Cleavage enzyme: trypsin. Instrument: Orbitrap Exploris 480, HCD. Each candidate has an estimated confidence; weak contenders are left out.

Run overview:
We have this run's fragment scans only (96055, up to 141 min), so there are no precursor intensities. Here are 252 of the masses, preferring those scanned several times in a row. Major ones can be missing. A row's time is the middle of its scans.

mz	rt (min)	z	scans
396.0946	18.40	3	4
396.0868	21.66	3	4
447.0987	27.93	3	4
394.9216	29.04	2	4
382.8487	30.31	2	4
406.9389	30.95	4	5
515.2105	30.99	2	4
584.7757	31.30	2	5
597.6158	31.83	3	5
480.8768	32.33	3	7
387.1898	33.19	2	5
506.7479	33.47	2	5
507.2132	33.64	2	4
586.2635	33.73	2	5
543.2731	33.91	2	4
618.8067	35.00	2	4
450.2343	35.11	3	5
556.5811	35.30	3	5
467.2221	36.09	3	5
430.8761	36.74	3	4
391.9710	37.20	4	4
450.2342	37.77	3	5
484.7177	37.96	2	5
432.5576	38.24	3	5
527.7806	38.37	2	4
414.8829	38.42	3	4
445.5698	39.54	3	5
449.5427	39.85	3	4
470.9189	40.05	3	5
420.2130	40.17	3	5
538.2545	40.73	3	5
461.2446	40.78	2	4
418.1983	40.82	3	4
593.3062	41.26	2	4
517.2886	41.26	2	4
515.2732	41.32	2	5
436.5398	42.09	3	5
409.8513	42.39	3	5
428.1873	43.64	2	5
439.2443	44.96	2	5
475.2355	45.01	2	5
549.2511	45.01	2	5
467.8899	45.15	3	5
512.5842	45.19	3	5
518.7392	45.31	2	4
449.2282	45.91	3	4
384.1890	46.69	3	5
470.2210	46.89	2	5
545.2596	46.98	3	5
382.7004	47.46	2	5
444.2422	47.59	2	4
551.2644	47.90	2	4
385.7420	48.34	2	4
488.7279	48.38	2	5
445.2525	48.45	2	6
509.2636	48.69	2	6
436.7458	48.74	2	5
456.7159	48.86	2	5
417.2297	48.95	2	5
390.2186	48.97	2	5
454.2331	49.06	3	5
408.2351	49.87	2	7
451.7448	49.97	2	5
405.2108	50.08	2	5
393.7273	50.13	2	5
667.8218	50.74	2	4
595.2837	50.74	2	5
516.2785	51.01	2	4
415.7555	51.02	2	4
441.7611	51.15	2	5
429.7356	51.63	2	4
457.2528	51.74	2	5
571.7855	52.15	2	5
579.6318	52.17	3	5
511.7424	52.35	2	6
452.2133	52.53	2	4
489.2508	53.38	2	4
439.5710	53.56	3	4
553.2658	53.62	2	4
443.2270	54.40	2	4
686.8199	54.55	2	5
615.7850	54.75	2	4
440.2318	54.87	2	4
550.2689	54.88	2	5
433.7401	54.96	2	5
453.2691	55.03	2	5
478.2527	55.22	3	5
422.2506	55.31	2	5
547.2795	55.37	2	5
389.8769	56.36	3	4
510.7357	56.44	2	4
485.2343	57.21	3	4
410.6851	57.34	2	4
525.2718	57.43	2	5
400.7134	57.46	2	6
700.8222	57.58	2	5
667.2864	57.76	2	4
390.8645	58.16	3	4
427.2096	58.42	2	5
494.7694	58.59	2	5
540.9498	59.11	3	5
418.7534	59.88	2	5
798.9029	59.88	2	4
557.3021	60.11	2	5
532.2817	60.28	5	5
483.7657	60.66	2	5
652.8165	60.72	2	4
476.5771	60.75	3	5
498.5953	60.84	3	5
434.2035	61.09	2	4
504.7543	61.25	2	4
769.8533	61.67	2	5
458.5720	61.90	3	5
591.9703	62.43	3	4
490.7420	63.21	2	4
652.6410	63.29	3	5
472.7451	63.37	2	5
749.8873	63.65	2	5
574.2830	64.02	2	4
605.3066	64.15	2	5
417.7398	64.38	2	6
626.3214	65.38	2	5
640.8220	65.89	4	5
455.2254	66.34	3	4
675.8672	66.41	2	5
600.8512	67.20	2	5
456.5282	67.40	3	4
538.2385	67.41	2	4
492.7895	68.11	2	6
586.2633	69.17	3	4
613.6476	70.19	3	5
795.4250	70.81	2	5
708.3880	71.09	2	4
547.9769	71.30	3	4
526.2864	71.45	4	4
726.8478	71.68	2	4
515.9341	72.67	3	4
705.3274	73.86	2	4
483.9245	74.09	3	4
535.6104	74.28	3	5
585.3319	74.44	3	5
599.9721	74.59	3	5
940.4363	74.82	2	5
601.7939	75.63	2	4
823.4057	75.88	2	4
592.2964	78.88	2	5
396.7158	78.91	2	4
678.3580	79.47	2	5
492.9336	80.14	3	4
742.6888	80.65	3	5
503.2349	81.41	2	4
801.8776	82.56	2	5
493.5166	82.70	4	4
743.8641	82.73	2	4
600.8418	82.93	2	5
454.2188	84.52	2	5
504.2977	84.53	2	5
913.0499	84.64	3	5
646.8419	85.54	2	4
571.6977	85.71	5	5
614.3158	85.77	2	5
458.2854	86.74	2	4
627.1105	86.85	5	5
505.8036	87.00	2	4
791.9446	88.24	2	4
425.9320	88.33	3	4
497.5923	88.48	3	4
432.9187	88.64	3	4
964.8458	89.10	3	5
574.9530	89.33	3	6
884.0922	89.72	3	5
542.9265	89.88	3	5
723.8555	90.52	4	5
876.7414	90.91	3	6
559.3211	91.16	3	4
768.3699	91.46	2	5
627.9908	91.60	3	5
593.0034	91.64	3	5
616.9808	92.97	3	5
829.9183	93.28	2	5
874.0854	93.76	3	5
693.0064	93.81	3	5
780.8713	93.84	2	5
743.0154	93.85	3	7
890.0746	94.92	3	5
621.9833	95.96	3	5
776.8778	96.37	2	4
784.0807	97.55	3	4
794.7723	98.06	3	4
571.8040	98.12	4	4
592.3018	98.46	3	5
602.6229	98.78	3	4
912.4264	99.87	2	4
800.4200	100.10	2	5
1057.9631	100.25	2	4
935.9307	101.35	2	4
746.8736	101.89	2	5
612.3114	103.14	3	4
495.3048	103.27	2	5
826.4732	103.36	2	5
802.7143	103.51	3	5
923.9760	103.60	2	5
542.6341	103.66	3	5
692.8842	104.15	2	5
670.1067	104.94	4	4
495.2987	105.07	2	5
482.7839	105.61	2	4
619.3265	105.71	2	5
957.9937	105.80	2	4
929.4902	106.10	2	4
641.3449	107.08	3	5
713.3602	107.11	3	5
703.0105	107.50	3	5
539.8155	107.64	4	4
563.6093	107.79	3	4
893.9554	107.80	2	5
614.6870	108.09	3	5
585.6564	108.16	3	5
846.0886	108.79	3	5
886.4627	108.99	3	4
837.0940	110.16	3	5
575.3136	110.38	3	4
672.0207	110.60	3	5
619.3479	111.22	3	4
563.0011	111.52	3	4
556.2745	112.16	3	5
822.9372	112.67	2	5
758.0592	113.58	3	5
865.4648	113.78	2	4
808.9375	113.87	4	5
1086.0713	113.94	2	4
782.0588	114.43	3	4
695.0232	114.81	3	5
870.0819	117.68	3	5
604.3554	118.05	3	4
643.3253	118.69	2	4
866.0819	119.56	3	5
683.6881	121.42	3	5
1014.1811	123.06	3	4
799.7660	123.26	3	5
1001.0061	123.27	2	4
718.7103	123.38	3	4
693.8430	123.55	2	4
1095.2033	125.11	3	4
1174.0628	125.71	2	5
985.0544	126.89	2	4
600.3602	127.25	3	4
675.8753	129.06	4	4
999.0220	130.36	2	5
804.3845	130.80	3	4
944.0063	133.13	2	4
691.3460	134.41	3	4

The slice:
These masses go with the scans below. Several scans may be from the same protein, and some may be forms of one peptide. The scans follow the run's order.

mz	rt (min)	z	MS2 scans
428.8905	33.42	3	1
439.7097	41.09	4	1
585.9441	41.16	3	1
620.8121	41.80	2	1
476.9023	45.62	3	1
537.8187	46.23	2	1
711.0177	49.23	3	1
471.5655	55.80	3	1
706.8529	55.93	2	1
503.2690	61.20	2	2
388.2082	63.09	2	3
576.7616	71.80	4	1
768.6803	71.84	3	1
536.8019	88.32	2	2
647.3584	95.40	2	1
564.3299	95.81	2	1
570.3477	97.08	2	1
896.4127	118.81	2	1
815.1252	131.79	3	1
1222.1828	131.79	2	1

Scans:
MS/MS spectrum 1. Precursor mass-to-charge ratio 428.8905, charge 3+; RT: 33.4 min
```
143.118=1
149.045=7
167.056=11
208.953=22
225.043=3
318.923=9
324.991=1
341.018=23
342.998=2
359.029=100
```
Leading candidate: unidentified

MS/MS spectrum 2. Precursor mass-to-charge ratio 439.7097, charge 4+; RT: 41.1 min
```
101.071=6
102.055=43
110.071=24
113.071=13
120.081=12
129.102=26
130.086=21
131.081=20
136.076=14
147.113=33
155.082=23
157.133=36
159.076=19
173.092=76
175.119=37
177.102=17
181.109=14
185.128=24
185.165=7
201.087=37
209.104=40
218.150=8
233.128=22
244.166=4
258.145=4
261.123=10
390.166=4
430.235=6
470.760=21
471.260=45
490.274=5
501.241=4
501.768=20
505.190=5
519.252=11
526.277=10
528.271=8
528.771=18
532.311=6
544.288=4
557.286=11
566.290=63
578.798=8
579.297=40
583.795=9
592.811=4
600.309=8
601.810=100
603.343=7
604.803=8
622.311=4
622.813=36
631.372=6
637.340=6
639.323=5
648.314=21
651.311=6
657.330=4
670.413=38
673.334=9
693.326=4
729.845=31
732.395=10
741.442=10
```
Leading candidate: AEPYEDGKRDEFTAK
Reliability: 99%
Close rivals: nothing close
From: HIT domain-containing protein (RL0135, Q1MN28, Rhizobium johnstonii)
Ions assigned:
```
101.071=6 none
102.055=43 imm(E)
110.071=24 none
113.071=13 none
120.081=12 imm(F)
129.102=26 y1-H2O
130.086=21 y1-NH3
131.081=20 none
136.076=14 imm(Y)
147.113=33 y1
155.082=23 none
157.133=36 none
159.076=19 none
173.092=76 a2
175.119=37 none
177.102=17 none
181.109=14 none
185.128=24 none
185.165=7 none
201.087=37 b2
209.104=40 none
218.150=8 y2
233.128=22 none
244.166=4 none
258.145=4 none
261.123=10 none
390.166=4 internal EPY
430.235=6 none
470.760=21 none
471.260=45 none
490.274=5 none
501.241=4 none
501.768=20 none
505.190=5 internal PYED
519.252=11 y13+++
526.277=10 y9++
528.271=8 none
528.771=18 none
532.311=6 none
544.288=4 none
557.286=11 none
566.290=63 none
578.798=8 none
579.297=40 none
583.795=9 y10++
592.811=4 none
600.309=8 none
601.810=100 none
603.343=7 none
604.803=8 none
622.311=4 none
622.813=36 none
631.372=6 none
637.340=6 none
639.323=5 none
648.314=21 y11++
651.311=6 none
657.330=4 none
670.413=38 none
673.334=9 none
693.326=4 none
729.845=31 y12++
732.395=10 none
741.442=10 none
```

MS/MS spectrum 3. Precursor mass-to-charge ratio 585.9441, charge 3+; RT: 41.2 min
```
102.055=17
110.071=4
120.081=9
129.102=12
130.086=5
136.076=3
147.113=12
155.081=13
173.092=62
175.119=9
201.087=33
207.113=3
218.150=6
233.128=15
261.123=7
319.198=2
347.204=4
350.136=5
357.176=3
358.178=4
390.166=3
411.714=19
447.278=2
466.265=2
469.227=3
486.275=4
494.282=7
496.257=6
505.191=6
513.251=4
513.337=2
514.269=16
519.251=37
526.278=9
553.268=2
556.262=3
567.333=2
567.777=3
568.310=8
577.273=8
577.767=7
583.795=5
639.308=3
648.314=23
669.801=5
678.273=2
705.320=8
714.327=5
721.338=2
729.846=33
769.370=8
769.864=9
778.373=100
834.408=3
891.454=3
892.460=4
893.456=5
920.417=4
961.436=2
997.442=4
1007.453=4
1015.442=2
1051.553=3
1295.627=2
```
Same neutral mass as scan 2, in a different charge state and at about the same time. Recurring here: scan 2's b2, y1, y2, y9++, y10++, y11++, y12++ and y13+++.
Leading candidate: AEPYEDGKRDEFTAK
Reliability: 99%
Close rivals: nothing close
From: HIT domain-containing protein (RL0135, Q1MN28, Rhizobium johnstonii)
Ions assigned:
```
102.055=17 imm(E)
110.071=4 none
120.081=9 imm(F)
129.102=12 y1-H2O
130.086=5 y1-NH3
136.076=3 imm(Y)
147.113=12 y1
155.081=13 none
173.092=62 a2
175.119=9 none
201.087=33 b2
207.113=3 none
218.150=6 y2
233.128=15 internal PY-CO
261.123=7 internal PY
319.198=2 y3
347.204=4 none
350.136=5 none
357.176=3 none
358.178=4 none
390.166=3 internal EPY
411.714=19 none
447.278=2 none
466.265=2 y4
469.227=3 none
486.275=4 none
494.282=7 none
496.257=6 none
505.191=6 internal PYED
513.251=4 none
513.337=2 none
514.269=16 none
519.251=37 y13+++
526.278=9 y9++
553.268=2 none
556.262=3 none
567.333=2 none
567.777=3 none
568.310=8 none
577.273=8 none
577.767=7 none
583.795=5 y10++
639.308=3 y11-H2O++
648.314=23 y11++
669.801=5 none
678.273=2 none
705.320=8 none
714.327=5 none
721.338=2 y12-NH3++
729.846=33 y12++
769.370=8 y13-H2O++
769.864=9 y13-NH3++
778.373=100 y13++
834.408=3 none
891.454=3 none
892.460=4 none
893.456=5 none
920.417=4 none
961.436=2 none
997.442=4 none
1007.453=4 none
1015.442=2 none
1051.553=3 y9
1295.627=2 y11
```
Probably mixed in: FSDVNDYRR [z=2] - y1 (175.119); b3 (350.136); y3 (494.282); b6 (678.273); b8 (997.442)

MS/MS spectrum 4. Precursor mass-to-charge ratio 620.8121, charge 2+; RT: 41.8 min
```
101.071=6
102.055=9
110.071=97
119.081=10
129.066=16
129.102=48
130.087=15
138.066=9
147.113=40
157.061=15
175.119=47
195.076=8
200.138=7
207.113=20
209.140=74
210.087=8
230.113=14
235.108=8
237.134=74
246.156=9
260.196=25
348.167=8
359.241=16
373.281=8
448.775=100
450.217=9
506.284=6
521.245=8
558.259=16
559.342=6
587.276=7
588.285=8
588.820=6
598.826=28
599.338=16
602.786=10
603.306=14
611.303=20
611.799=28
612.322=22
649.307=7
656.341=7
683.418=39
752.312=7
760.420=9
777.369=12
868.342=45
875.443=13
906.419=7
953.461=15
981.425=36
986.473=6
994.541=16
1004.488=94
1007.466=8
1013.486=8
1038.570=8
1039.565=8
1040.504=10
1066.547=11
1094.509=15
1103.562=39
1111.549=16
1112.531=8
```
Leading candidate: HVEDNSGEILK
Reliability: 99%
Close rivals: nothing close
From: Adenylate/guanylate cyclase (cyaA10, Q1MFF0, Rhizobium johnstonii)
Ions assigned:
```
101.071=6 none
102.055=9 imm(E)
110.071=97 imm(H)
119.081=10 none
129.066=16 none
129.102=48 y1-H2O
130.087=15 y1-NH3
138.066=9 none
147.113=40 y1
157.061=15 none
175.119=47 none
195.076=8 none
200.138=7 none
207.113=20 none
209.140=74 a2
210.087=8 none
230.113=14 none
235.108=8 none
237.134=74 b2
246.156=9 none
260.196=25 y2
348.167=8 b3-H2O
359.241=16 none
373.281=8 y3
448.775=100 none
450.217=9 none
506.284=6 none
521.245=8 none
558.259=16 none
559.342=6 y5
587.276=7 none
588.285=8 none
588.820=6 none
598.826=28 none
599.338=16 none
602.786=10 none
603.306=14 none
611.303=20 none
611.799=28 p-H2O++
612.322=22 none
649.307=7 none
656.341=7 none
683.418=39 none
752.312=7 none
760.420=9 y7
777.369=12 none
868.342=45 b8
875.443=13 y8
906.419=7 none
953.461=15 none
981.425=36 b9
986.473=6 y9-H2O
994.541=16 none
1004.488=94 y9
1007.466=8 none
1013.486=8 none
1038.570=8 none
1039.565=8 none
1040.504=10 none
1066.547=11 none
1094.509=15 b10
1103.562=39 y10
1111.549=16 none
1112.531=8 none
```

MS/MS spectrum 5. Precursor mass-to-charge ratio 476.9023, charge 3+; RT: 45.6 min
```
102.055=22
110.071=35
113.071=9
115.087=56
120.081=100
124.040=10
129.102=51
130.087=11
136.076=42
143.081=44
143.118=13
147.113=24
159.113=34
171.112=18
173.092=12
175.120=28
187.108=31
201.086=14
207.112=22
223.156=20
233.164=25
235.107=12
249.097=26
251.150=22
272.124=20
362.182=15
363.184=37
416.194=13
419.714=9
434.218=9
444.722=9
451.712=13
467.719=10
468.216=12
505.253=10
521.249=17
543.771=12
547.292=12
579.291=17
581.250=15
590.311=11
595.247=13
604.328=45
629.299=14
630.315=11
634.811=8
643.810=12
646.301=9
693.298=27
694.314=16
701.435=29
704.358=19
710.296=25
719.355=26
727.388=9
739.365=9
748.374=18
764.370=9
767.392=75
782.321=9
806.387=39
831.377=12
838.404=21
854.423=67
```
Leading candidate: AAEAALAHVESGM[Oxidation]R
Reliability: 99%
Close rivals: nothing close
From: Ribose-5-phosphate isomerase A (rpiA, Q1MFT6, Rhizobium johnstonii)
Ions assigned:
```
102.055=22 imm(E)
110.071=35 imm(H)
113.071=9 none
115.087=56 a2
120.081=100 none
124.040=10 none
129.102=51 none
130.087=11 none
136.076=42 none
143.081=44 b2
143.118=13 none
147.113=24 none
159.113=34 none
171.112=18 none
173.092=12 none
175.120=28 y1
187.108=31 none
201.086=14 none
207.112=22 none
223.156=20 none
233.164=25 none
235.107=12 none
249.097=26 none
251.150=22 none
272.124=20 b3
362.182=15 none
363.184=37 none
416.194=13 y7++
419.714=9 y8-CH4SO++
434.218=9 none
444.722=9 none
451.712=13 y8++
467.719=10 none
468.216=12 none
505.253=10 none
521.249=17 none
543.771=12 y10++
547.292=12 y11-CH4SO++
579.291=17 y11++
581.250=15 none
590.311=11 none
595.247=13 y5
604.328=45 none
629.299=14 none
630.315=11 y6-CH4SO
634.811=8 y12-H2O++
643.810=12 y12++
646.301=9 none
693.298=27 none
694.314=16 y6
701.435=29 none
704.358=19 none
710.296=25 none
719.355=26 none
727.388=9 none
739.365=9 none
748.374=18 none
764.370=9 none
767.392=75 none
782.321=9 none
806.387=39 none
831.377=12 y7
838.404=21 none
854.423=67 none
```

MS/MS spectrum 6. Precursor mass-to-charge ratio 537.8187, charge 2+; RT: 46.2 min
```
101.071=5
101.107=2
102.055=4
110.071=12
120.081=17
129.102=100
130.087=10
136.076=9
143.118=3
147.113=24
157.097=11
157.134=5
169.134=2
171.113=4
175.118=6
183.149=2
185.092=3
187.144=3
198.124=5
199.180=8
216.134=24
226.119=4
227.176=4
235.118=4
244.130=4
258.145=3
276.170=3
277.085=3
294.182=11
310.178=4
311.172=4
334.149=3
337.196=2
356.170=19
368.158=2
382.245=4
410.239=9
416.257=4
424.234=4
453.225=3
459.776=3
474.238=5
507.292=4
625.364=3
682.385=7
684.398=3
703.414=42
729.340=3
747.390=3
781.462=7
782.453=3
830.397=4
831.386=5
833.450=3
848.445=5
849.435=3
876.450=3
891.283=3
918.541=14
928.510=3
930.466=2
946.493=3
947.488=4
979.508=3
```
Leading candidate: GVSKPVNVFK
Reliability: 99%
Close rivals: nothing close
From: Adenylate/guanylate cyclase (cyaA10, Q1MFF0, Rhizobium johnstonii)
Ions assigned:
```
101.071=5 none
101.107=2 imm(K)
102.055=4 none
110.071=12 none
120.081=17 imm(F)
129.102=100 a2
130.087=10 y1-NH3
136.076=9 none
143.118=3 none
147.113=24 y1
157.097=11 b2
157.134=5 none
169.134=2 none
171.113=4 none
175.118=6 none
183.149=2 none
185.092=3 none
187.144=3 none
198.124=5 none
199.180=8 none
216.134=24 a3
226.119=4 b3-H2O
227.176=4 none
235.118=4 none
244.130=4 b3
258.145=3 none
276.170=3 y2-H2O
277.085=3 none
294.182=11 y2
310.178=4 none
311.172=4 internal PVN
334.149=3 none
337.196=2 none
356.170=19 none
368.158=2 none
382.245=4 none
410.239=9 internal PVNV
416.257=4 y7++
424.234=4 none
453.225=3 none
459.776=3 y8++
474.238=5 none
507.292=4 y4
625.364=3 none
682.385=7 b7
684.398=3 none
703.414=42 y6
729.340=3 none
747.390=3 none
781.462=7 b8
782.453=3 none
830.397=4 none
831.386=5 none
833.450=3 none
848.445=5 none
849.435=3 none
876.450=3 none
891.283=3 none
918.541=14 y8
928.510=3 none
930.466=2 none
946.493=3 none
947.488=4 none
979.508=3 none
```

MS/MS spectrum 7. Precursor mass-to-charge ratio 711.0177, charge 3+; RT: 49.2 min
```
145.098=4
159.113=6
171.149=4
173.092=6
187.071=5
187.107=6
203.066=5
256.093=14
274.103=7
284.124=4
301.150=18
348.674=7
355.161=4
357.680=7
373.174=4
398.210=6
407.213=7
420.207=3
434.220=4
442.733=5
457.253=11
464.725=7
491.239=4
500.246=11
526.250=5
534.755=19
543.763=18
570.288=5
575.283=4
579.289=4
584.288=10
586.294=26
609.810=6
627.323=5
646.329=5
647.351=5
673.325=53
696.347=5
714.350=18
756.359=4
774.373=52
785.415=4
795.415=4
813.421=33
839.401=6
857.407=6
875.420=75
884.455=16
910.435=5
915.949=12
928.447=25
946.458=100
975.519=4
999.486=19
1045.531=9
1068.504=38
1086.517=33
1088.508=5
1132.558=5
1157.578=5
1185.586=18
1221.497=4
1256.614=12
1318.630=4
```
Leading candidate: LRENNSVADSVATTSERPQG
Reliability: 99%
Close rivals: nothing close
From: Transmembrane protein (RL3825, Q1MCL5, Rhizobium johnstonii)
Ions assigned:
```
145.098=4 internal AT-CO
159.113=6 internal SV-CO
171.149=4 none
173.092=6 internal AT
187.071=5 y2-NH3
187.107=6 internal SV
203.066=5 internal DS
256.093=14 internal ADS-H2O
274.103=7 internal ADS
284.124=4 y3-NH3
301.150=18 y3
348.674=7 b6-H2O++
355.161=4 none
357.680=7 b6++
373.174=4 internal SVAD
398.210=6 b7-H2O++
407.213=7 b7++
420.207=3 none
434.220=4 b8-NH3++
442.733=5 b8++
457.253=11 y4
464.725=7 y9-H2O++
491.239=4 b9-H2O++
500.246=11 b9++
526.250=5 none
534.755=19 b10-H2O++
543.763=18 b10++
570.288=5 none
575.283=4 none
579.289=4 none
584.288=10 b11-H2O++
586.294=26 y5
609.810=6 none
627.323=5 b5
646.329=5 none
647.351=5 none
673.325=53 y6
696.347=5 b6-H2O
714.350=18 b6
756.359=4 y7-H2O
774.373=52 y7
785.415=4 none
795.415=4 b7-H2O
813.421=33 b7
839.401=6 none
857.407=6 y8-H2O
875.420=75 y8
884.455=16 b8
910.435=5 none
915.949=12 b17++
928.447=25 y9-H2O
946.458=100 y9
975.519=4 none
999.486=19 b9
1045.531=9 y10
1068.504=38 b10-H2O
1086.517=33 b10
1088.508=5 none
1132.558=5 y11
1157.578=5 none
1185.586=18 b11
1221.497=4 none
1256.614=12 b12
1318.630=4 y13
```

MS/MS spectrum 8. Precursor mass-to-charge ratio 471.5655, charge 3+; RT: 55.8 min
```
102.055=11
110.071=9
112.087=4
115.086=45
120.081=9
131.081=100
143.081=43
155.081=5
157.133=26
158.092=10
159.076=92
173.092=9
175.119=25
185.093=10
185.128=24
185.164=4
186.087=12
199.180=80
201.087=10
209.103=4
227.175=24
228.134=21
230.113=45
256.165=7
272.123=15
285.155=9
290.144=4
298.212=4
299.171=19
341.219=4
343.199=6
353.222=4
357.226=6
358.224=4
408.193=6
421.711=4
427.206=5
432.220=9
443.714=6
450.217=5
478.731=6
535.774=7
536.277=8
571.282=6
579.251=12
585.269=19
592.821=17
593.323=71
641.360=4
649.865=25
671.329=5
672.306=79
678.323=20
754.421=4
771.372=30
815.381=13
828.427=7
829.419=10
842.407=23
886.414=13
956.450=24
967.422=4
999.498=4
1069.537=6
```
Relative to scan 5, this peptide measures about 16.01 Da lighter. The peaks in common include scan 5's b2, b3 and y1. Moved by the same mass, divided by the ion's charge: scan 5's y5 to 579.251, y7 to 815.381, y7++ to 408.193, y8++ to 443.714, y10++ to 535.774.
Leading candidate: AAEAALAHVESGMR
Reliability: 90%
Close rivals: nothing close
From: Ribose-5-phosphate isomerase A (rpiA, Q1MFT6, Rhizobium johnstonii)
Ions assigned:
```
102.055=11 imm(E)
110.071=9 imm(H)
112.087=4 imm(R-NH3)
115.086=45 a2
120.081=9 none
131.081=100 none
143.081=43 b2
155.081=5 none
157.133=26 none
158.092=10 y1-NH3
159.076=92 none
173.092=9 none
175.119=25 y1
185.093=10 none
185.128=24 none
185.164=4 none
186.087=12 none
199.180=80 none
201.087=10 none
209.103=4 none
227.175=24 none
228.134=21 none
230.113=45 none
256.165=7 internal AAL
272.123=15 b3
285.155=9 none
290.144=4 none
298.212=4 none
299.171=19 none
341.219=4 none
343.199=6 none
353.222=4 none
357.226=6 none
358.224=4 none
408.193=6 y7++
421.711=4 none
427.206=5 none
432.220=9 none
443.714=6 y8++
450.217=5 y4
478.731=6 none
535.774=7 y10++
536.277=8 y10++ M+1
571.282=6 y11++
579.251=12 y5
585.269=19 none
592.821=17 none
593.323=71 none
641.360=4 none
649.865=25 none
671.329=5 y13++
672.306=79 none
678.323=20 y6
754.421=4 none
771.372=30 none
815.381=13 y7
828.427=7 none
829.419=10 none
842.407=23 none
886.414=13 y8
956.450=24 none
967.422=4 none
999.498=4 y9
1069.537=6 none
```
Probably mixed in: SAALLNAVSGTHDR [z=3] - b2 (159.076); b3 (230.113); y2 (290.144); b4 (343.199); y3 (427.206); y5 (585.269); b7 (641.360); y6 (672.306); y7 (771.372); y8 (842.407); y9 (956.450); y10 (1069.537)

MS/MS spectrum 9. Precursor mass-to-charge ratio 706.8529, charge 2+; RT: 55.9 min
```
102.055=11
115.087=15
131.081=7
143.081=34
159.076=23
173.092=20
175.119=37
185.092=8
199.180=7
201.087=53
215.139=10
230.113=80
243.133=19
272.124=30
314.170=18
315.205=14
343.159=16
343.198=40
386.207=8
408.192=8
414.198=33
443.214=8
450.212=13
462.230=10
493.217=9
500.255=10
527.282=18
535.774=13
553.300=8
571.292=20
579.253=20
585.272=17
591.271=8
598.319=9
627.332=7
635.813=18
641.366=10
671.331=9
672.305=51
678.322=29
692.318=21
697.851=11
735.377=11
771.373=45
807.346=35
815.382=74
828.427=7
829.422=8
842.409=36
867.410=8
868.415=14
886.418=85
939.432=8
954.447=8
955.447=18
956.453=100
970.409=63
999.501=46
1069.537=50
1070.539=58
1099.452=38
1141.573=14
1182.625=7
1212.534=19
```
The same neutral mass as scan 8, in a different charge state and at about the same time. Shared peaks include that scan's y6, y7, y7++, y8, y9, y10++, y11++ and y13++.
Leading candidate: AAEAALAHVESGMR
Reliability: 99%
Close rivals: nothing close
From: Ribose-5-phosphate isomerase A (rpiA, Q1MFT6, Rhizobium johnstonii)
Ions assigned:
```
102.055=11 imm(E)
115.087=15 a2
131.081=7 none
143.081=34 b2
159.076=23 none
173.092=20 internal AE-CO
175.119=37 y1
185.092=8 none
199.180=7 none
201.087=53 internal AE
215.139=10 none
230.113=80 none
243.133=19 none
272.124=30 b3
314.170=18 none
315.205=14 none
343.159=16 b4
343.198=40 none
386.207=8 none
408.192=8 y7++
414.198=33 b5
443.214=8 none
450.212=13 y4
462.230=10 none
493.217=9 none
500.255=10 y9++
527.282=18 b6
535.774=13 y10++
553.300=8 none
571.292=20 y11++
579.253=20 y5
585.272=17 none
591.271=8 none
598.319=9 b7
627.332=7 none
635.813=18 y12++
641.366=10 none
671.331=9 y13++
672.305=51 none
678.322=29 y6
692.318=21 none
697.851=11 p-H2O++
735.377=11 b8
771.373=45 none
807.346=35 none
815.382=74 y7
828.427=7 none
829.422=8 none
842.409=36 none
867.410=8 none
868.415=14 y8-H2O
886.418=85 y8
939.432=8 none
954.447=8 none
955.447=18 none
956.453=100 none
970.409=63 none
999.501=46 y9
1069.537=50 none
1070.539=58 y10
1099.452=38 none
1141.573=14 y11
1182.625=7 none
1212.534=19 none
```
Probably mixed in: SAALLNAVSGTHDR [z=2] - b2 (159.076); b3 (230.113); b4 (343.198); y5 (585.272); y6 (672.305); y7 (771.373); y8 (842.409); y9 (956.453); y10 (1069.537); y11 (1182.625)

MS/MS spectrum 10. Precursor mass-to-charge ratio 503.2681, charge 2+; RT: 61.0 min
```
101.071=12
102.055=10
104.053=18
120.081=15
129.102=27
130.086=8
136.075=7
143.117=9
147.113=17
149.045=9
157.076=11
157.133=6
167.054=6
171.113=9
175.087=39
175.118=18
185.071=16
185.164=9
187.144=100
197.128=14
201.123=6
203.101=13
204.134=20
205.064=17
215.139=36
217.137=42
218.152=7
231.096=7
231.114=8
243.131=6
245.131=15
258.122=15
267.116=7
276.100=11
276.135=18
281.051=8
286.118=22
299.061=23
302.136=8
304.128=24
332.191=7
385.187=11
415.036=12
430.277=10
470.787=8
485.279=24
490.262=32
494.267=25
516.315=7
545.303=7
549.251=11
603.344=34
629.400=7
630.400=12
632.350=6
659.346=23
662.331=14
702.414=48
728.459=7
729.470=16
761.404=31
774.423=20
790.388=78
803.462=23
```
Leading candidate: MIVIADESK
Reliability: 99%
Close rivals: nothing close
From: Ribose-5-phosphate isomerase A (rpiA, Q1MFT6, Rhizobium johnstonii)
Ions assigned:
```
101.071=12 none
102.055=10 imm(E)
104.053=18 imm(M)
120.081=15 none
129.102=27 y1-H2O
130.086=8 y1-NH3
136.075=7 none
143.117=9 none
147.113=17 y1
149.045=9 none
157.076=11 none
157.133=6 none
167.054=6 none
171.113=9 none
175.087=39 none
175.118=18 none
185.071=16 none
185.164=9 none
187.144=100 none
197.128=14 none
201.123=6 none
203.101=13 none
204.134=20 none
205.064=17 none
215.139=36 none
217.137=42 a2
218.152=7 none
231.096=7 y4-NH3++
231.114=8 none
243.131=6 none
245.131=15 b2
258.122=15 none
267.116=7 none
276.100=11 none
276.135=18 none
281.051=8 none
286.118=22 none
299.061=23 none
302.136=8 none
304.128=24 none
332.191=7 none
385.187=11 none
415.036=12 none
430.277=10 none
470.787=8 none
485.279=24 none
490.262=32 none
494.267=25 p-H2O++
516.315=7 none
545.303=7 none
549.251=11 y5
603.344=34 none
629.400=7 none
630.400=12 none
632.350=6 none
659.346=23 none
662.331=14 y6
702.414=48 none
728.459=7 none
729.470=16 none
761.404=31 y7
774.423=20 none
790.388=78 none
803.462=23 none
```
Probably mixed in: TIMNDALAR [z=2] - y1 (175.118); b2 (215.139); y4 (430.277); y5 (545.303); y6 (659.346); y7 (790.388)

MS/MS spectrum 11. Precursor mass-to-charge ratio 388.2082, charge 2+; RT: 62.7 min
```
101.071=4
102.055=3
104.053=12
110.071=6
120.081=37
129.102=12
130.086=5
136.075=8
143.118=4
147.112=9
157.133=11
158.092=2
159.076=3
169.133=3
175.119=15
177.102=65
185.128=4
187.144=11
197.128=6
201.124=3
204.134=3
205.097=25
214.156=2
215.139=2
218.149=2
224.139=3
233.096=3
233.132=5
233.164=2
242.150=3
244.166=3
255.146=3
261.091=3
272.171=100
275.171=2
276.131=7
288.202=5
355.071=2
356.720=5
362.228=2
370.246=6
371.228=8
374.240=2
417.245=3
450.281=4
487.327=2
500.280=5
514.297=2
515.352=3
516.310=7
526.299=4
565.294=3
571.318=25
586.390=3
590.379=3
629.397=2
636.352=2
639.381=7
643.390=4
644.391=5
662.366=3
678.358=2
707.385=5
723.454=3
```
Leading candidate: no peptide assigned
Seems to contain ions of: IGGDVHVLVAGK [z=3] - y1 (147.112); y2 (204.134); y3 (275.171); y4 (374.240); y5 (487.327); y6 (586.390); b7 (678.358); y7 (723.454)

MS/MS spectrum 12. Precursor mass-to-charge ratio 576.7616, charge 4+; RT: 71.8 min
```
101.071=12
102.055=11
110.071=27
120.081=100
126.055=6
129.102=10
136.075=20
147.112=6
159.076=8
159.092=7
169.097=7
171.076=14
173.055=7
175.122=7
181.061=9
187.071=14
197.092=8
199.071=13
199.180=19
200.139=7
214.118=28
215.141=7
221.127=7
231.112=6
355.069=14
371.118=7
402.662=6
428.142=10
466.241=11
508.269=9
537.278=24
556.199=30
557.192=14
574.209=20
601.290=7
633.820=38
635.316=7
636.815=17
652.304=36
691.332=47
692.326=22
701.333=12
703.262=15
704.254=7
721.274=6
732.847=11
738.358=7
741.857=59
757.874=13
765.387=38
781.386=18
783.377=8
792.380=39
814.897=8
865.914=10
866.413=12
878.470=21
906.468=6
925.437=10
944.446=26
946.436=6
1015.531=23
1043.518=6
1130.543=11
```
Leading candidate: QSGDGEFTTDGGHHIIDASFGR
Reliability: 65%
Close rivals: QSGDGEFTTDGGHHILDASFGR (confidence 35%)
From: Ribose-5-phosphate isomerase A (rpiA, Q1MFT6, Rhizobium johnstonii)
Ions assigned under the best match:
```
101.071=12 a1
102.055=11 imm(E)
110.071=27 imm(H)
120.081=100 imm(F)
126.055=6 none
129.102=10 none
136.075=20 none
147.112=6 none
159.076=8 internal AS
159.092=7 none
169.097=7 none
171.076=14 none
173.055=7 internal GD
175.122=7 none
181.061=9 none
187.071=14 internal GE
197.092=8 none
199.071=13 b2-NH3
199.180=19 none
200.139=7 none
214.118=28 none
215.141=7 none
221.127=7 none
231.112=6 none
355.069=14 none
371.118=7 b4-NH3
402.662=6 none
428.142=10 b5-NH3
466.241=11 y4
508.269=9 y9++
537.278=24 y5
556.199=30 b6-H2O
557.192=14 none
574.209=20 b6
601.290=7 none
633.820=38 y12++
635.316=7 none
636.815=17 none
652.304=36 y6
691.332=47 y13++
692.326=22 none
701.333=12 none
703.262=15 b7-H2O
704.254=7 b7-NH3
721.274=6 b7
732.847=11 y14-H2O++
738.358=7 none
741.857=59 y14++
757.874=13 none
765.387=38 y7
781.386=18 none
783.377=8 y15-H2O++
792.380=39 y15++
814.897=8 none
865.914=10 y16++
866.413=12 y16++ M+1
878.470=21 y8
906.468=6 none
925.437=10 none
944.446=26 none
946.436=6 none
1015.531=23 y9
1043.518=6 none
1130.543=11 none
```
Probably mixed in: VNLEAASVYYDEARK [z=3] - y1 (147.112); b2 (214.118); y6 (781.386); y7 (944.446); y8 (1043.518); y9 (1130.543)

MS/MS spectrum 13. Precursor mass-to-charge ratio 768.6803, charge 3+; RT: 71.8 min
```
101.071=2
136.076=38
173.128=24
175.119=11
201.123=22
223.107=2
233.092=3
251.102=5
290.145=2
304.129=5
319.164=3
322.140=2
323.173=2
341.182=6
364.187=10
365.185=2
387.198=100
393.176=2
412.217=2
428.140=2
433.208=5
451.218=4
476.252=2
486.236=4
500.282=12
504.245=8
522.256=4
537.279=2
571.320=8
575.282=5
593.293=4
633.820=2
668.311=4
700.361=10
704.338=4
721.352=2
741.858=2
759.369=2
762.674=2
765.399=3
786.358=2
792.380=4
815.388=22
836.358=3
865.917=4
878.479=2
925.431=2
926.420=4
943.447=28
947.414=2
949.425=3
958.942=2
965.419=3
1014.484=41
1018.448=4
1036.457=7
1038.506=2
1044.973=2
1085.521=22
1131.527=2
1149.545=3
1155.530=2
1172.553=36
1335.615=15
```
Leading candidate: QSGDGEFTTDGGHHIIDASFGR
Reliability: 60%
Close rivals: QSGDGEFTTDGGHHILDASFGR (confidence 30%)
From: Ribose-5-phosphate isomerase A (rpiA, Q1MFT6, Rhizobium johnstonii)
Ions assigned under the best match:
```
101.071=2 a1
136.076=38 none
173.128=24 none
175.119=11 y1
201.123=22 none
223.107=2 none
233.092=3 none
251.102=5 none
290.145=2 none
304.129=5 none
319.164=3 none
322.140=2 none
323.173=2 none
341.182=6 none
364.187=10 none
365.185=2 none
387.198=100 none
393.176=2 none
412.217=2 none
428.140=2 b5-NH3
433.208=5 none
451.218=4 none
476.252=2 none
486.236=4 none
500.282=12 none
504.245=8 none
522.256=4 none
537.279=2 y5
571.320=8 none
575.282=5 none
593.293=4 none
633.820=2 y12++
668.311=4 none
700.361=10 none
704.338=4 none
721.352=2 none
741.858=2 y14++
759.369=2 none
762.674=2 p-H2O+++
765.399=3 none
786.358=2 none
792.380=4 y15++
815.388=22 none
836.358=3 none
865.917=4 y16++
878.479=2 y8
925.431=2 none
926.420=4 none
943.447=28 none
947.414=2 none
949.425=3 none
958.942=2 y18++
965.419=3 none
1014.484=41 none
1018.448=4 none
1036.457=7 y20-NH3++
1038.506=2 none
1044.973=2 y20++
1085.521=22 none
1131.527=2 none
1149.545=3 none
1155.530=2 none
1172.553=36 none
1335.615=15 none
```
Probably mixed in: SLYSAAQDEAIPDR [z=2] - b2 (201.123); y2 (290.145); b3 (364.187); y3 (387.198); b4 (451.218); y4 (500.282); b5 (522.256); y5 (571.320); b6 (593.293); y6 (700.361); b7 (721.352); y7 (815.388); y8 (943.447); b9 (965.419); y9 (1014.484); y10 (1085.521); b11 (1149.545); y11 (1172.553); y12 (1335.615)

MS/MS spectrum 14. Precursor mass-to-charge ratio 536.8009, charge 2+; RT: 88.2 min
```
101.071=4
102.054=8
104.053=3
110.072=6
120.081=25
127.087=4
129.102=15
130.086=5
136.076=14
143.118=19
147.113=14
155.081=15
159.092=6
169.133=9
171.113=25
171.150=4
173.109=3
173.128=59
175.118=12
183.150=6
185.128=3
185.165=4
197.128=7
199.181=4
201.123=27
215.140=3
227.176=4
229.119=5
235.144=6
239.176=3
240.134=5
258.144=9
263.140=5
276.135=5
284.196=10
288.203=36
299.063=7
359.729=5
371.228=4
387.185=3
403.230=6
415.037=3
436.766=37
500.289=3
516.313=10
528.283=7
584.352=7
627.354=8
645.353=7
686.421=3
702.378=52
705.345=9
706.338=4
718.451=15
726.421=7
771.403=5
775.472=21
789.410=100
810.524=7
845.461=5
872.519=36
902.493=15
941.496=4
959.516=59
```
Leading candidate: LGLSGELDLR
Reliability: 99%
Close rivals: nothing close
From: Ribose-5-phosphate isomerase A (rpiA, Q1MFT6, Rhizobium johnstonii)
Ions assigned:
```
101.071=4 none
102.054=8 imm(E)
104.053=3 none
110.072=6 none
120.081=25 none
127.087=4 none
129.102=15 none
130.086=5 none
136.076=14 none
143.118=19 a2
147.113=14 none
155.081=15 none
159.092=6 none
169.133=9 none
171.113=25 b2
171.150=4 none
173.109=3 none
173.128=59 internal LS-CO
175.118=12 y1
183.150=6 none
185.128=3 none
185.165=4 none
197.128=7 none
199.181=4 none
201.123=27 internal LS
215.140=3 none
227.176=4 none
229.119=5 internal LD
235.144=6 none
239.176=3 none
240.134=5 internal GLS-H2O
258.144=9 internal GLS
263.140=5 none
276.135=5 none
284.196=10 b3
288.203=36 y2
299.063=7 none
359.729=5 none
371.228=4 b4
387.185=3 internal LSGE
403.230=6 y3
415.037=3 none
436.766=37 none
500.289=3 none
516.313=10 y4
528.283=7 none
584.352=7 none
627.354=8 none
645.353=7 y5
686.421=3 none
702.378=52 y6
705.345=9 none
706.338=4 none
718.451=15 none
726.421=7 none
771.403=5 y7-H2O
775.472=21 none
789.410=100 y7
810.524=7 none
845.461=5 none
872.519=36 none
902.493=15 y8
941.496=4 y9-H2O
959.516=59 y9
```

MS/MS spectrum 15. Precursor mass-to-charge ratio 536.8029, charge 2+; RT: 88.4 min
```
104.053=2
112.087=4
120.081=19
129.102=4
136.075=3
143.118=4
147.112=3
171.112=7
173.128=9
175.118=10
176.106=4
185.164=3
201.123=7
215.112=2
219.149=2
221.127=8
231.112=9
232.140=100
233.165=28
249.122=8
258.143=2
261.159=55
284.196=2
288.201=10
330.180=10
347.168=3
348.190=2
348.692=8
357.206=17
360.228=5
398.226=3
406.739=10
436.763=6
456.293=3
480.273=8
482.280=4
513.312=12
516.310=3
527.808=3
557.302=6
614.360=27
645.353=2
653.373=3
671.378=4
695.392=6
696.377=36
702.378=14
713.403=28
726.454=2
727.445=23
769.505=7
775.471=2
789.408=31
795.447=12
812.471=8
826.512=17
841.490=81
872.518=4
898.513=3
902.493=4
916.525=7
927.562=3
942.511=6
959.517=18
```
The same precursor as scan 14 and at about the same time. The peaks in common include scan 14's y1, y2, y4, y5, y6, y7, y8 and y9.
Leading candidate: LGLSGELDLR
Reliability: 99%
Close rivals: nothing close
From: Ribose-5-phosphate isomerase A (rpiA, Q1MFT6, Rhizobium johnstonii)
Ions assigned:
```
104.053=2 none
112.087=4 imm(R-NH3)
120.081=19 none
129.102=4 none
136.075=3 none
143.118=4 a2
147.112=3 none
171.112=7 b2
173.128=9 none
175.118=10 y1
176.106=4 none
185.164=3 none
201.123=7 none
215.112=2 none
219.149=2 none
221.127=8 none
231.112=9 none
232.140=100 none
233.165=28 none
249.122=8 none
258.143=2 none
261.159=55 none
284.196=2 b3
288.201=10 y2
330.180=10 none
347.168=3 none
348.190=2 none
348.692=8 none
357.206=17 none
360.228=5 none
398.226=3 none
406.739=10 none
436.763=6 none
456.293=3 none
480.273=8 none
482.280=4 none
513.312=12 none
516.310=3 y4
527.808=3 none
557.302=6 none
614.360=27 none
645.353=2 y5
653.373=3 none
671.378=4 none
695.392=6 none
696.377=36 none
702.378=14 y6
713.403=28 none
726.454=2 none
727.445=23 none
769.505=7 none
775.471=2 none
789.408=31 y7
795.447=12 none
812.471=8 none
826.512=17 none
841.490=81 none
872.518=4 none
898.513=3 none
902.493=4 y8
916.525=7 none
927.562=3 none
942.511=6 none
959.517=18 y9
```

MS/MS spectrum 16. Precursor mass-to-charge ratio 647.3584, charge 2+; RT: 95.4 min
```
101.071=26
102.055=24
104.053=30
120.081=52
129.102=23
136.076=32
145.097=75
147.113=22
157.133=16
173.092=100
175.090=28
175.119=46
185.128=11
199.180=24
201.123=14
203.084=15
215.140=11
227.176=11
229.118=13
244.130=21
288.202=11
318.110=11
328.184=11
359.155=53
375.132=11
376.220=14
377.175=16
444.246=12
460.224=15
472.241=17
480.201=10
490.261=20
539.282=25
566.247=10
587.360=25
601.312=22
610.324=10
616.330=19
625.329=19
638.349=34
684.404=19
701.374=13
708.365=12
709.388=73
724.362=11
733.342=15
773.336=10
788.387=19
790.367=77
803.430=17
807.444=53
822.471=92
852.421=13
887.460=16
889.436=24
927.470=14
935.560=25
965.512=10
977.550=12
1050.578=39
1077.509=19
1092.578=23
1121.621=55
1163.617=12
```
Leading candidate: TAADILAVYTGAK
Reliability: 99%
Close rivals: nothing close
From: Adenylate/guanylate cyclase (cyaA10, Q1MFF0, Rhizobium johnstonii)
Ions assigned:
```
101.071=26 none
102.055=24 none
104.053=30 none
120.081=52 none
129.102=23 y1-H2O
136.076=32 imm(Y)
145.097=75 a2
147.113=22 y1
157.133=16 internal LA-CO
173.092=100 b2
175.090=28 none
175.119=46 none
185.128=11 internal LA
199.180=24 internal IL-CO
201.123=14 y2-NH3
203.084=15 none
215.140=11 none
227.176=11 internal IL
229.118=13 internal DI
244.130=21 b3
288.202=11 none
318.110=11 none
328.184=11 none
359.155=53 b4
375.132=11 none
376.220=14 y4
377.175=16 none
444.246=12 a5
460.224=15 none
472.241=17 b5
480.201=10 none
490.261=20 none
539.282=25 y5
566.247=10 none
587.360=25 none
601.312=22 none
610.324=10 none
616.330=19 none
625.329=19 none
638.349=34 y6
684.404=19 none
701.374=13 none
708.365=12 none
709.388=73 y7
724.362=11 none
733.342=15 none
773.336=10 none
788.387=19 none
790.367=77 none
803.430=17 none
807.444=53 none
822.471=92 y8
852.421=13 none
887.460=16 none
889.436=24 none
927.470=14 none
935.560=25 y9
965.512=10 none
977.550=12 none
1050.578=39 y10
1077.509=19 none
1092.578=23 none
1121.621=55 y11
1163.617=12 none
```
Probably mixed in: EADC[Carbamidomethyl]IFQSTVGNELSDR [z=3] - y1 (175.119); y3 (377.175); y4 (490.261); y6 (733.342); y7 (790.367); y8 (889.436); y10 (1077.509)

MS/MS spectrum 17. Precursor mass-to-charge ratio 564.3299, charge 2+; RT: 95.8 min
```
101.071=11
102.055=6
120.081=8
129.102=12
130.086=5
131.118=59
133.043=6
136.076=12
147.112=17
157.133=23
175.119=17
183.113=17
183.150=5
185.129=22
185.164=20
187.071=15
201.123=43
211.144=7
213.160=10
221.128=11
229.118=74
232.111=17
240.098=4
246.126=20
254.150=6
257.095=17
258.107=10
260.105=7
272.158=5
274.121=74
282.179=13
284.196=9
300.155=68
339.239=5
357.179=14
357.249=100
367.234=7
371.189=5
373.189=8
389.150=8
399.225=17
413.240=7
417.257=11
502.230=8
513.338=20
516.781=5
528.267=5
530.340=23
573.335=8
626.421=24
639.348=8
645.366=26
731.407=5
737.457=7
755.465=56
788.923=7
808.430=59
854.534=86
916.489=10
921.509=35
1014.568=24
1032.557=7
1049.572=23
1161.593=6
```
Leading candidate: LC[Carbamidomethyl]VELGVPLK
Reliability: 99%
Close rivals: nothing close
From: Ribose-5-phosphate isomerase A (rpiA, Q1MFT6, Rhizobium johnstonii)
Ions assigned:
```
101.071=11 none
102.055=6 imm(E)
120.081=8 none
129.102=12 y1-H2O
130.086=5 y1-NH3
131.118=59 none
133.043=6 imm(C(cam))
136.076=12 none
147.112=17 y1
157.133=23 none
175.119=17 none
183.113=17 none
183.150=5 none
185.129=22 none
185.164=20 none
187.071=15 none
201.123=43 none
211.144=7 none
213.160=10 none
221.128=11 none
229.118=74 none
232.111=17 none
240.098=4 none
246.126=20 a2
254.150=6 internal GVP
257.095=17 none
258.107=10 none
260.105=7 none
272.158=5 none
274.121=74 b2
282.179=13 none
284.196=9 none
300.155=68 none
339.239=5 y3-H2O
357.179=14 none
357.249=100 y3
367.234=7 internal LGVP
371.189=5 none
373.189=8 b3
389.150=8 internal C[Carbamidomethyl]VE
399.225=17 internal VELG
413.240=7 none
417.257=11 none
502.230=8 b4
513.338=20 y5
516.781=5 none
528.267=5 none
530.340=23 none
573.335=8 none
626.421=24 y6
639.348=8 none
645.366=26 none
731.407=5 none
737.457=7 y7-H2O
755.465=56 y7
788.923=7 none
808.430=59 none
854.534=86 y8
916.489=10 none
921.509=35 none
1014.568=24 y9
1032.557=7 none
1049.572=23 none
1161.593=6 none
```
Probably mixed in: IDALVEQLYDINKR [z=3] - y1 (175.119); b2 (229.118); b3 (300.155); b4 (413.240); y3 (417.257); y4 (530.340); y5 (645.366); y6 (808.430); y7 (921.509); y8 (1049.572)

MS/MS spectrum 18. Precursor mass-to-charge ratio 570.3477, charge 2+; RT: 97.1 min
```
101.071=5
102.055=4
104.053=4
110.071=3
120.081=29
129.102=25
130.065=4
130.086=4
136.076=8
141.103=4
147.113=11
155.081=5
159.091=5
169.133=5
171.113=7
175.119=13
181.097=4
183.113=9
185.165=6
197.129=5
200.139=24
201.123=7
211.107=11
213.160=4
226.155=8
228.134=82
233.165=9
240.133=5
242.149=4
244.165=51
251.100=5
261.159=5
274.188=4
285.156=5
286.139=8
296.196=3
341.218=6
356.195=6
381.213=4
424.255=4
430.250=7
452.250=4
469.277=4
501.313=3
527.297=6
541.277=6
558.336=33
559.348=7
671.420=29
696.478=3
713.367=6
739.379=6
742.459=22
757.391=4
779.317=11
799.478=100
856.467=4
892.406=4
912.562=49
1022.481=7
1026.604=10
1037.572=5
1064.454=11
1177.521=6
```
Leading candidate: INIGALGNIVR
Reliability: 99%
Close rivals: nothing close
From: HIT domain-containing protein (RL0135, Q1MN28, Rhizobium johnstonii)
Ions assigned:
```
101.071=5 none
102.055=4 none
104.053=4 none
110.071=3 none
120.081=29 none
129.102=25 none
130.065=4 none
130.086=4 none
136.076=8 none
141.103=4 none
147.113=11 none
155.081=5 none
159.091=5 none
169.133=5 none
171.113=7 internal IG
175.119=13 y1
181.097=4 none
183.113=9 none
185.165=6 internal IV-CO
197.129=5 none
200.139=24 a2
201.123=7 none
211.107=11 b2-NH3
213.160=4 internal IV
226.155=8 none
228.134=82 b2
233.165=9 none
240.133=5 none
242.149=4 internal IGA
244.165=51 none
251.100=5 none
261.159=5 none
274.188=4 y2
285.156=5 internal NIG
286.139=8 none
296.196=3 none
341.218=6 b3
356.195=6 internal NIGA
381.213=4 b4-NH3
424.255=4 none
430.250=7 none
452.250=4 b5-NH3
469.277=4 b5
501.313=3 y4
527.297=6 none
541.277=6 none
558.336=33 y5
559.348=7 none
671.420=29 y6
696.478=3 none
713.367=6 none
739.379=6 none
742.459=22 y7
757.391=4 none
779.317=11 none
799.478=100 y8
856.467=4 none
892.406=4 none
912.562=49 y9
1022.481=7 none
1026.604=10 y10
1037.572=5 none
1064.454=11 none
1177.521=6 none
```

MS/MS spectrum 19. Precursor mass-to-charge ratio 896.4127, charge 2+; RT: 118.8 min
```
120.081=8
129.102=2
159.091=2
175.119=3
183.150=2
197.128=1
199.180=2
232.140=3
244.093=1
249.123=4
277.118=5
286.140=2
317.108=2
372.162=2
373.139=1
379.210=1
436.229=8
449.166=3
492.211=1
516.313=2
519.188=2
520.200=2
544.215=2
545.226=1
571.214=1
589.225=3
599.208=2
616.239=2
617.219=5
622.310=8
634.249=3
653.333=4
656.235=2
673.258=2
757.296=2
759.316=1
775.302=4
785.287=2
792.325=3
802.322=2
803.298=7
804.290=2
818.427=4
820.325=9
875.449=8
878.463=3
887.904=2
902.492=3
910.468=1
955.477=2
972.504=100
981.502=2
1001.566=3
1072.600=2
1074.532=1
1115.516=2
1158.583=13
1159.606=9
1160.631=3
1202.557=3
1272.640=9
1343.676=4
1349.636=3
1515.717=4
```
Leading candidate: FEGDANWPGPVWGFGR
Reliability: 99%
Close rivals: nothing close
From: HIT domain-containing protein (RL0135, Q1MN28, Rhizobium johnstonii)
Ions assigned:
```
120.081=8 imm(F)
129.102=2 none
159.091=2 imm(W)
175.119=3 y1
183.150=2 none
197.128=1 internal PV
199.180=2 none
232.140=3 y2
244.093=1 internal GDA
249.123=4 a2
277.118=5 b2
286.140=2 none
317.108=2 none
372.162=2 none
373.139=1 none
379.210=1 y3
436.229=8 y4
449.166=3 b4
492.211=1 a5
516.313=2 none
519.188=2 none
520.200=2 b5
544.215=2 none
545.226=1 none
571.214=1 none
589.225=3 none
599.208=2 none
616.239=2 b6-H2O
617.219=5 b6-NH3
622.310=8 y5
634.249=3 b6
653.333=4 none
656.235=2 none
673.258=2 none
757.296=2 none
759.316=1 none
775.302=4 none
785.287=2 none
792.325=3 a7
802.322=2 b7-H2O
803.298=7 b7-NH3
804.290=2 none
818.427=4 y7
820.325=9 b7
875.449=8 y8
878.463=3 none
887.904=2 p-NH3++
902.492=3 none
910.468=1 none
955.477=2 y9-NH3
972.504=100 y9
981.502=2 none
1001.566=3 none
1072.600=2 none
1074.532=1 none
1115.516=2 none
1158.583=13 y10
1159.606=9 none
1160.631=3 none
1202.557=3 none
1272.640=9 y11
1343.676=4 y12
1349.636=3 none
1515.717=4 y14
```

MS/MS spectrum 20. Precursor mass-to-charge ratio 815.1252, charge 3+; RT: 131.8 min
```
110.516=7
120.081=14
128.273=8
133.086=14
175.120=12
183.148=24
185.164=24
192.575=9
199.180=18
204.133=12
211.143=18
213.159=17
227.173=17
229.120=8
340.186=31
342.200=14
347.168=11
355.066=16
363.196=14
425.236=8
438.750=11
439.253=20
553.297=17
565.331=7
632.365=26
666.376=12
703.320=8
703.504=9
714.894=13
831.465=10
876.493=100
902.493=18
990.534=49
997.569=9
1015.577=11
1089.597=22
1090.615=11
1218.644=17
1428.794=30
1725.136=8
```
Leading candidate: LVETLGAFALPIEVNPFGLVSTR
Reliability: 99%
Close rivals: nothing close
From: Ribose-5-phosphate isomerase A (rpiA, Q1MFT6, Rhizobium johnstonii)
Ions assigned:
```
110.516=7 none
120.081=14 imm(F)
128.273=8 none
133.086=14 none
175.120=12 y1
183.148=24 internal LP-CO
185.164=24 a2
192.575=9 none
199.180=18 none
204.133=12 none
211.143=18 internal LP
213.159=17 b2
227.173=17 none
229.120=8 none
340.186=31 internal PIE
342.200=14 b3
347.168=11 internal GAFA
355.066=16 none
363.196=14 y3
425.236=8 b4-H2O
438.750=11 y8++
439.253=20 internal PIEV
553.297=17 internal PIEVN
565.331=7 none
632.365=26 y6
666.376=12 y12++
703.320=8 none
703.504=9 none
714.894=13 y13++
831.465=10 b8
876.493=100 y8
902.493=18 b9
990.534=49 y9
997.569=9 b10-H2O
1015.577=11 b10
1089.597=22 y10
1090.615=11 none
1218.644=17 y11
1428.794=30 y13
1725.136=8 none
```

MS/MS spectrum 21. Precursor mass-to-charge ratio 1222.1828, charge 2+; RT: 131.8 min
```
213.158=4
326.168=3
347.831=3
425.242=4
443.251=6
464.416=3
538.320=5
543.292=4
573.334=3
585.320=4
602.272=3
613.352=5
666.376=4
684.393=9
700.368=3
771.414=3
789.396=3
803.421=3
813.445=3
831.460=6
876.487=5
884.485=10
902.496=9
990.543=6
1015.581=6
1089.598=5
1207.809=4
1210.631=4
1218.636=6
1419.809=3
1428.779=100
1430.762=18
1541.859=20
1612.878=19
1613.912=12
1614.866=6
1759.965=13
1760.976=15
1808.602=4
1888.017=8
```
The same neutral mass as scan 20, in a different charge state and at about the same time. Recurring here: scan 20's b9, b10, y8, y9, y10, y11, y12++ and y13.
Leading candidate: LVETLGAFALPIEVNPFGLVSTR
Reliability: 99%
Close rivals: nothing close
From: Ribose-5-phosphate isomerase A (rpiA, Q1MFT6, Rhizobium johnstonii)
Ions assigned:
```
213.158=4 b2
326.168=3 none
347.831=3 none
425.242=4 b4-H2O
443.251=6 b4
464.416=3 none
538.320=5 b5-H2O
543.292=4 none
573.334=3 none
585.320=4 none
602.272=3 none
613.352=5 b6
666.376=4 y12++
684.393=9 b7
700.368=3 none
771.414=3 none
789.396=3 none
803.421=3 none
813.445=3 b8-H2O
831.460=6 b8
876.487=5 y8
884.485=10 b9-H2O
902.496=9 b9
990.543=6 y9
1015.581=6 b10
1089.598=5 y10
1207.809=4 none
1210.631=4 none
1218.636=6 y11
1419.809=3 none
1428.779=100 y13
1430.762=18 none
1541.859=20 y14
1612.878=19 y15
1613.912=12 none
1614.866=6 none
1759.965=13 y16
1760.976=15 y16 M+1
1808.602=4 none
1888.017=8 y18
```

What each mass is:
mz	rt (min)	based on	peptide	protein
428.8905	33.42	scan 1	not assigned	-
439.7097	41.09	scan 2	AEPYEDGKRDEFTAK	HIT domain-containing protein (Q1MN28)
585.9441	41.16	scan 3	AEPYEDGKRDEFTAK	HIT domain-containing protein (Q1MN28)
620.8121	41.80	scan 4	HVEDNSGEILK	cyaA10
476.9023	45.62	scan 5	AAEAALAHVESGM[Oxidation]R	rpiA
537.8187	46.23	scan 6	GVSKPVNVFK	cyaA10
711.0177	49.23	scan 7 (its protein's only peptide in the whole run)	LRENNSVADSVATTSERPQG	Transmembrane protein (Q1MCL5) (rests on one peptide)
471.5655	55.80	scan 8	AAEAALAHVESGMR	rpiA
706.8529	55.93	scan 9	AAEAALAHVESGMR	rpiA
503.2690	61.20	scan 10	MIVIADESK	rpiA
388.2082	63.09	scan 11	not assigned	-
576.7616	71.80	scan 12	QSGDGEFTTDGGHHIIDASFGR (I or L uncertain)	rpiA
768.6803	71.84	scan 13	QSGDGEFTTDGGHHIIDASFGR (I or L uncertain)	rpiA
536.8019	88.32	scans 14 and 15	LGLSGELDLR	rpiA
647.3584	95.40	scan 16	TAADILAVYTGAK	cyaA10
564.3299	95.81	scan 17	LC[Carbamidomethyl]VELGVPLK	rpiA
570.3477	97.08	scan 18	INIGALGNIVR	HIT domain-containing protein (Q1MN28)
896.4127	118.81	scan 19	FEGDANWPGPVWGFGR	HIT domain-containing protein (Q1MN28)
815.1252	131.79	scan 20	LVETLGAFALPIEVNPFGLVSTR	rpiA
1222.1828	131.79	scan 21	LVETLGAFALPIEVNPFGLVSTR	rpiA

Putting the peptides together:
- Scans 2, 3, 18 and 19: 3 peptides of HIT domain-containing protein (RL0135, Q1MN28, Rhizobium johnstonii). These scans cover residues 119-129 and 139-169 of its 176 residues.
- Scans 4, 6 and 16: 3 peptides of Adenylate/guanylate cyclase (cyaA10, Q1MFF0, Rhizobium johnstonii). These scans cover residues 201-213, 269-279 and 401-410 of its 415 residues.
- Scans 5, 8, 9, 10, 12, 13, 14, 15, 17, 20 and 21: 6 peptides of Ribose-5-phosphate isomerase A (rpiA, Q1MFT6, Rhizobium johnstonii). These scans cover residues 10-23, 61-70, 115-146 and 156-187 of its 232 residues.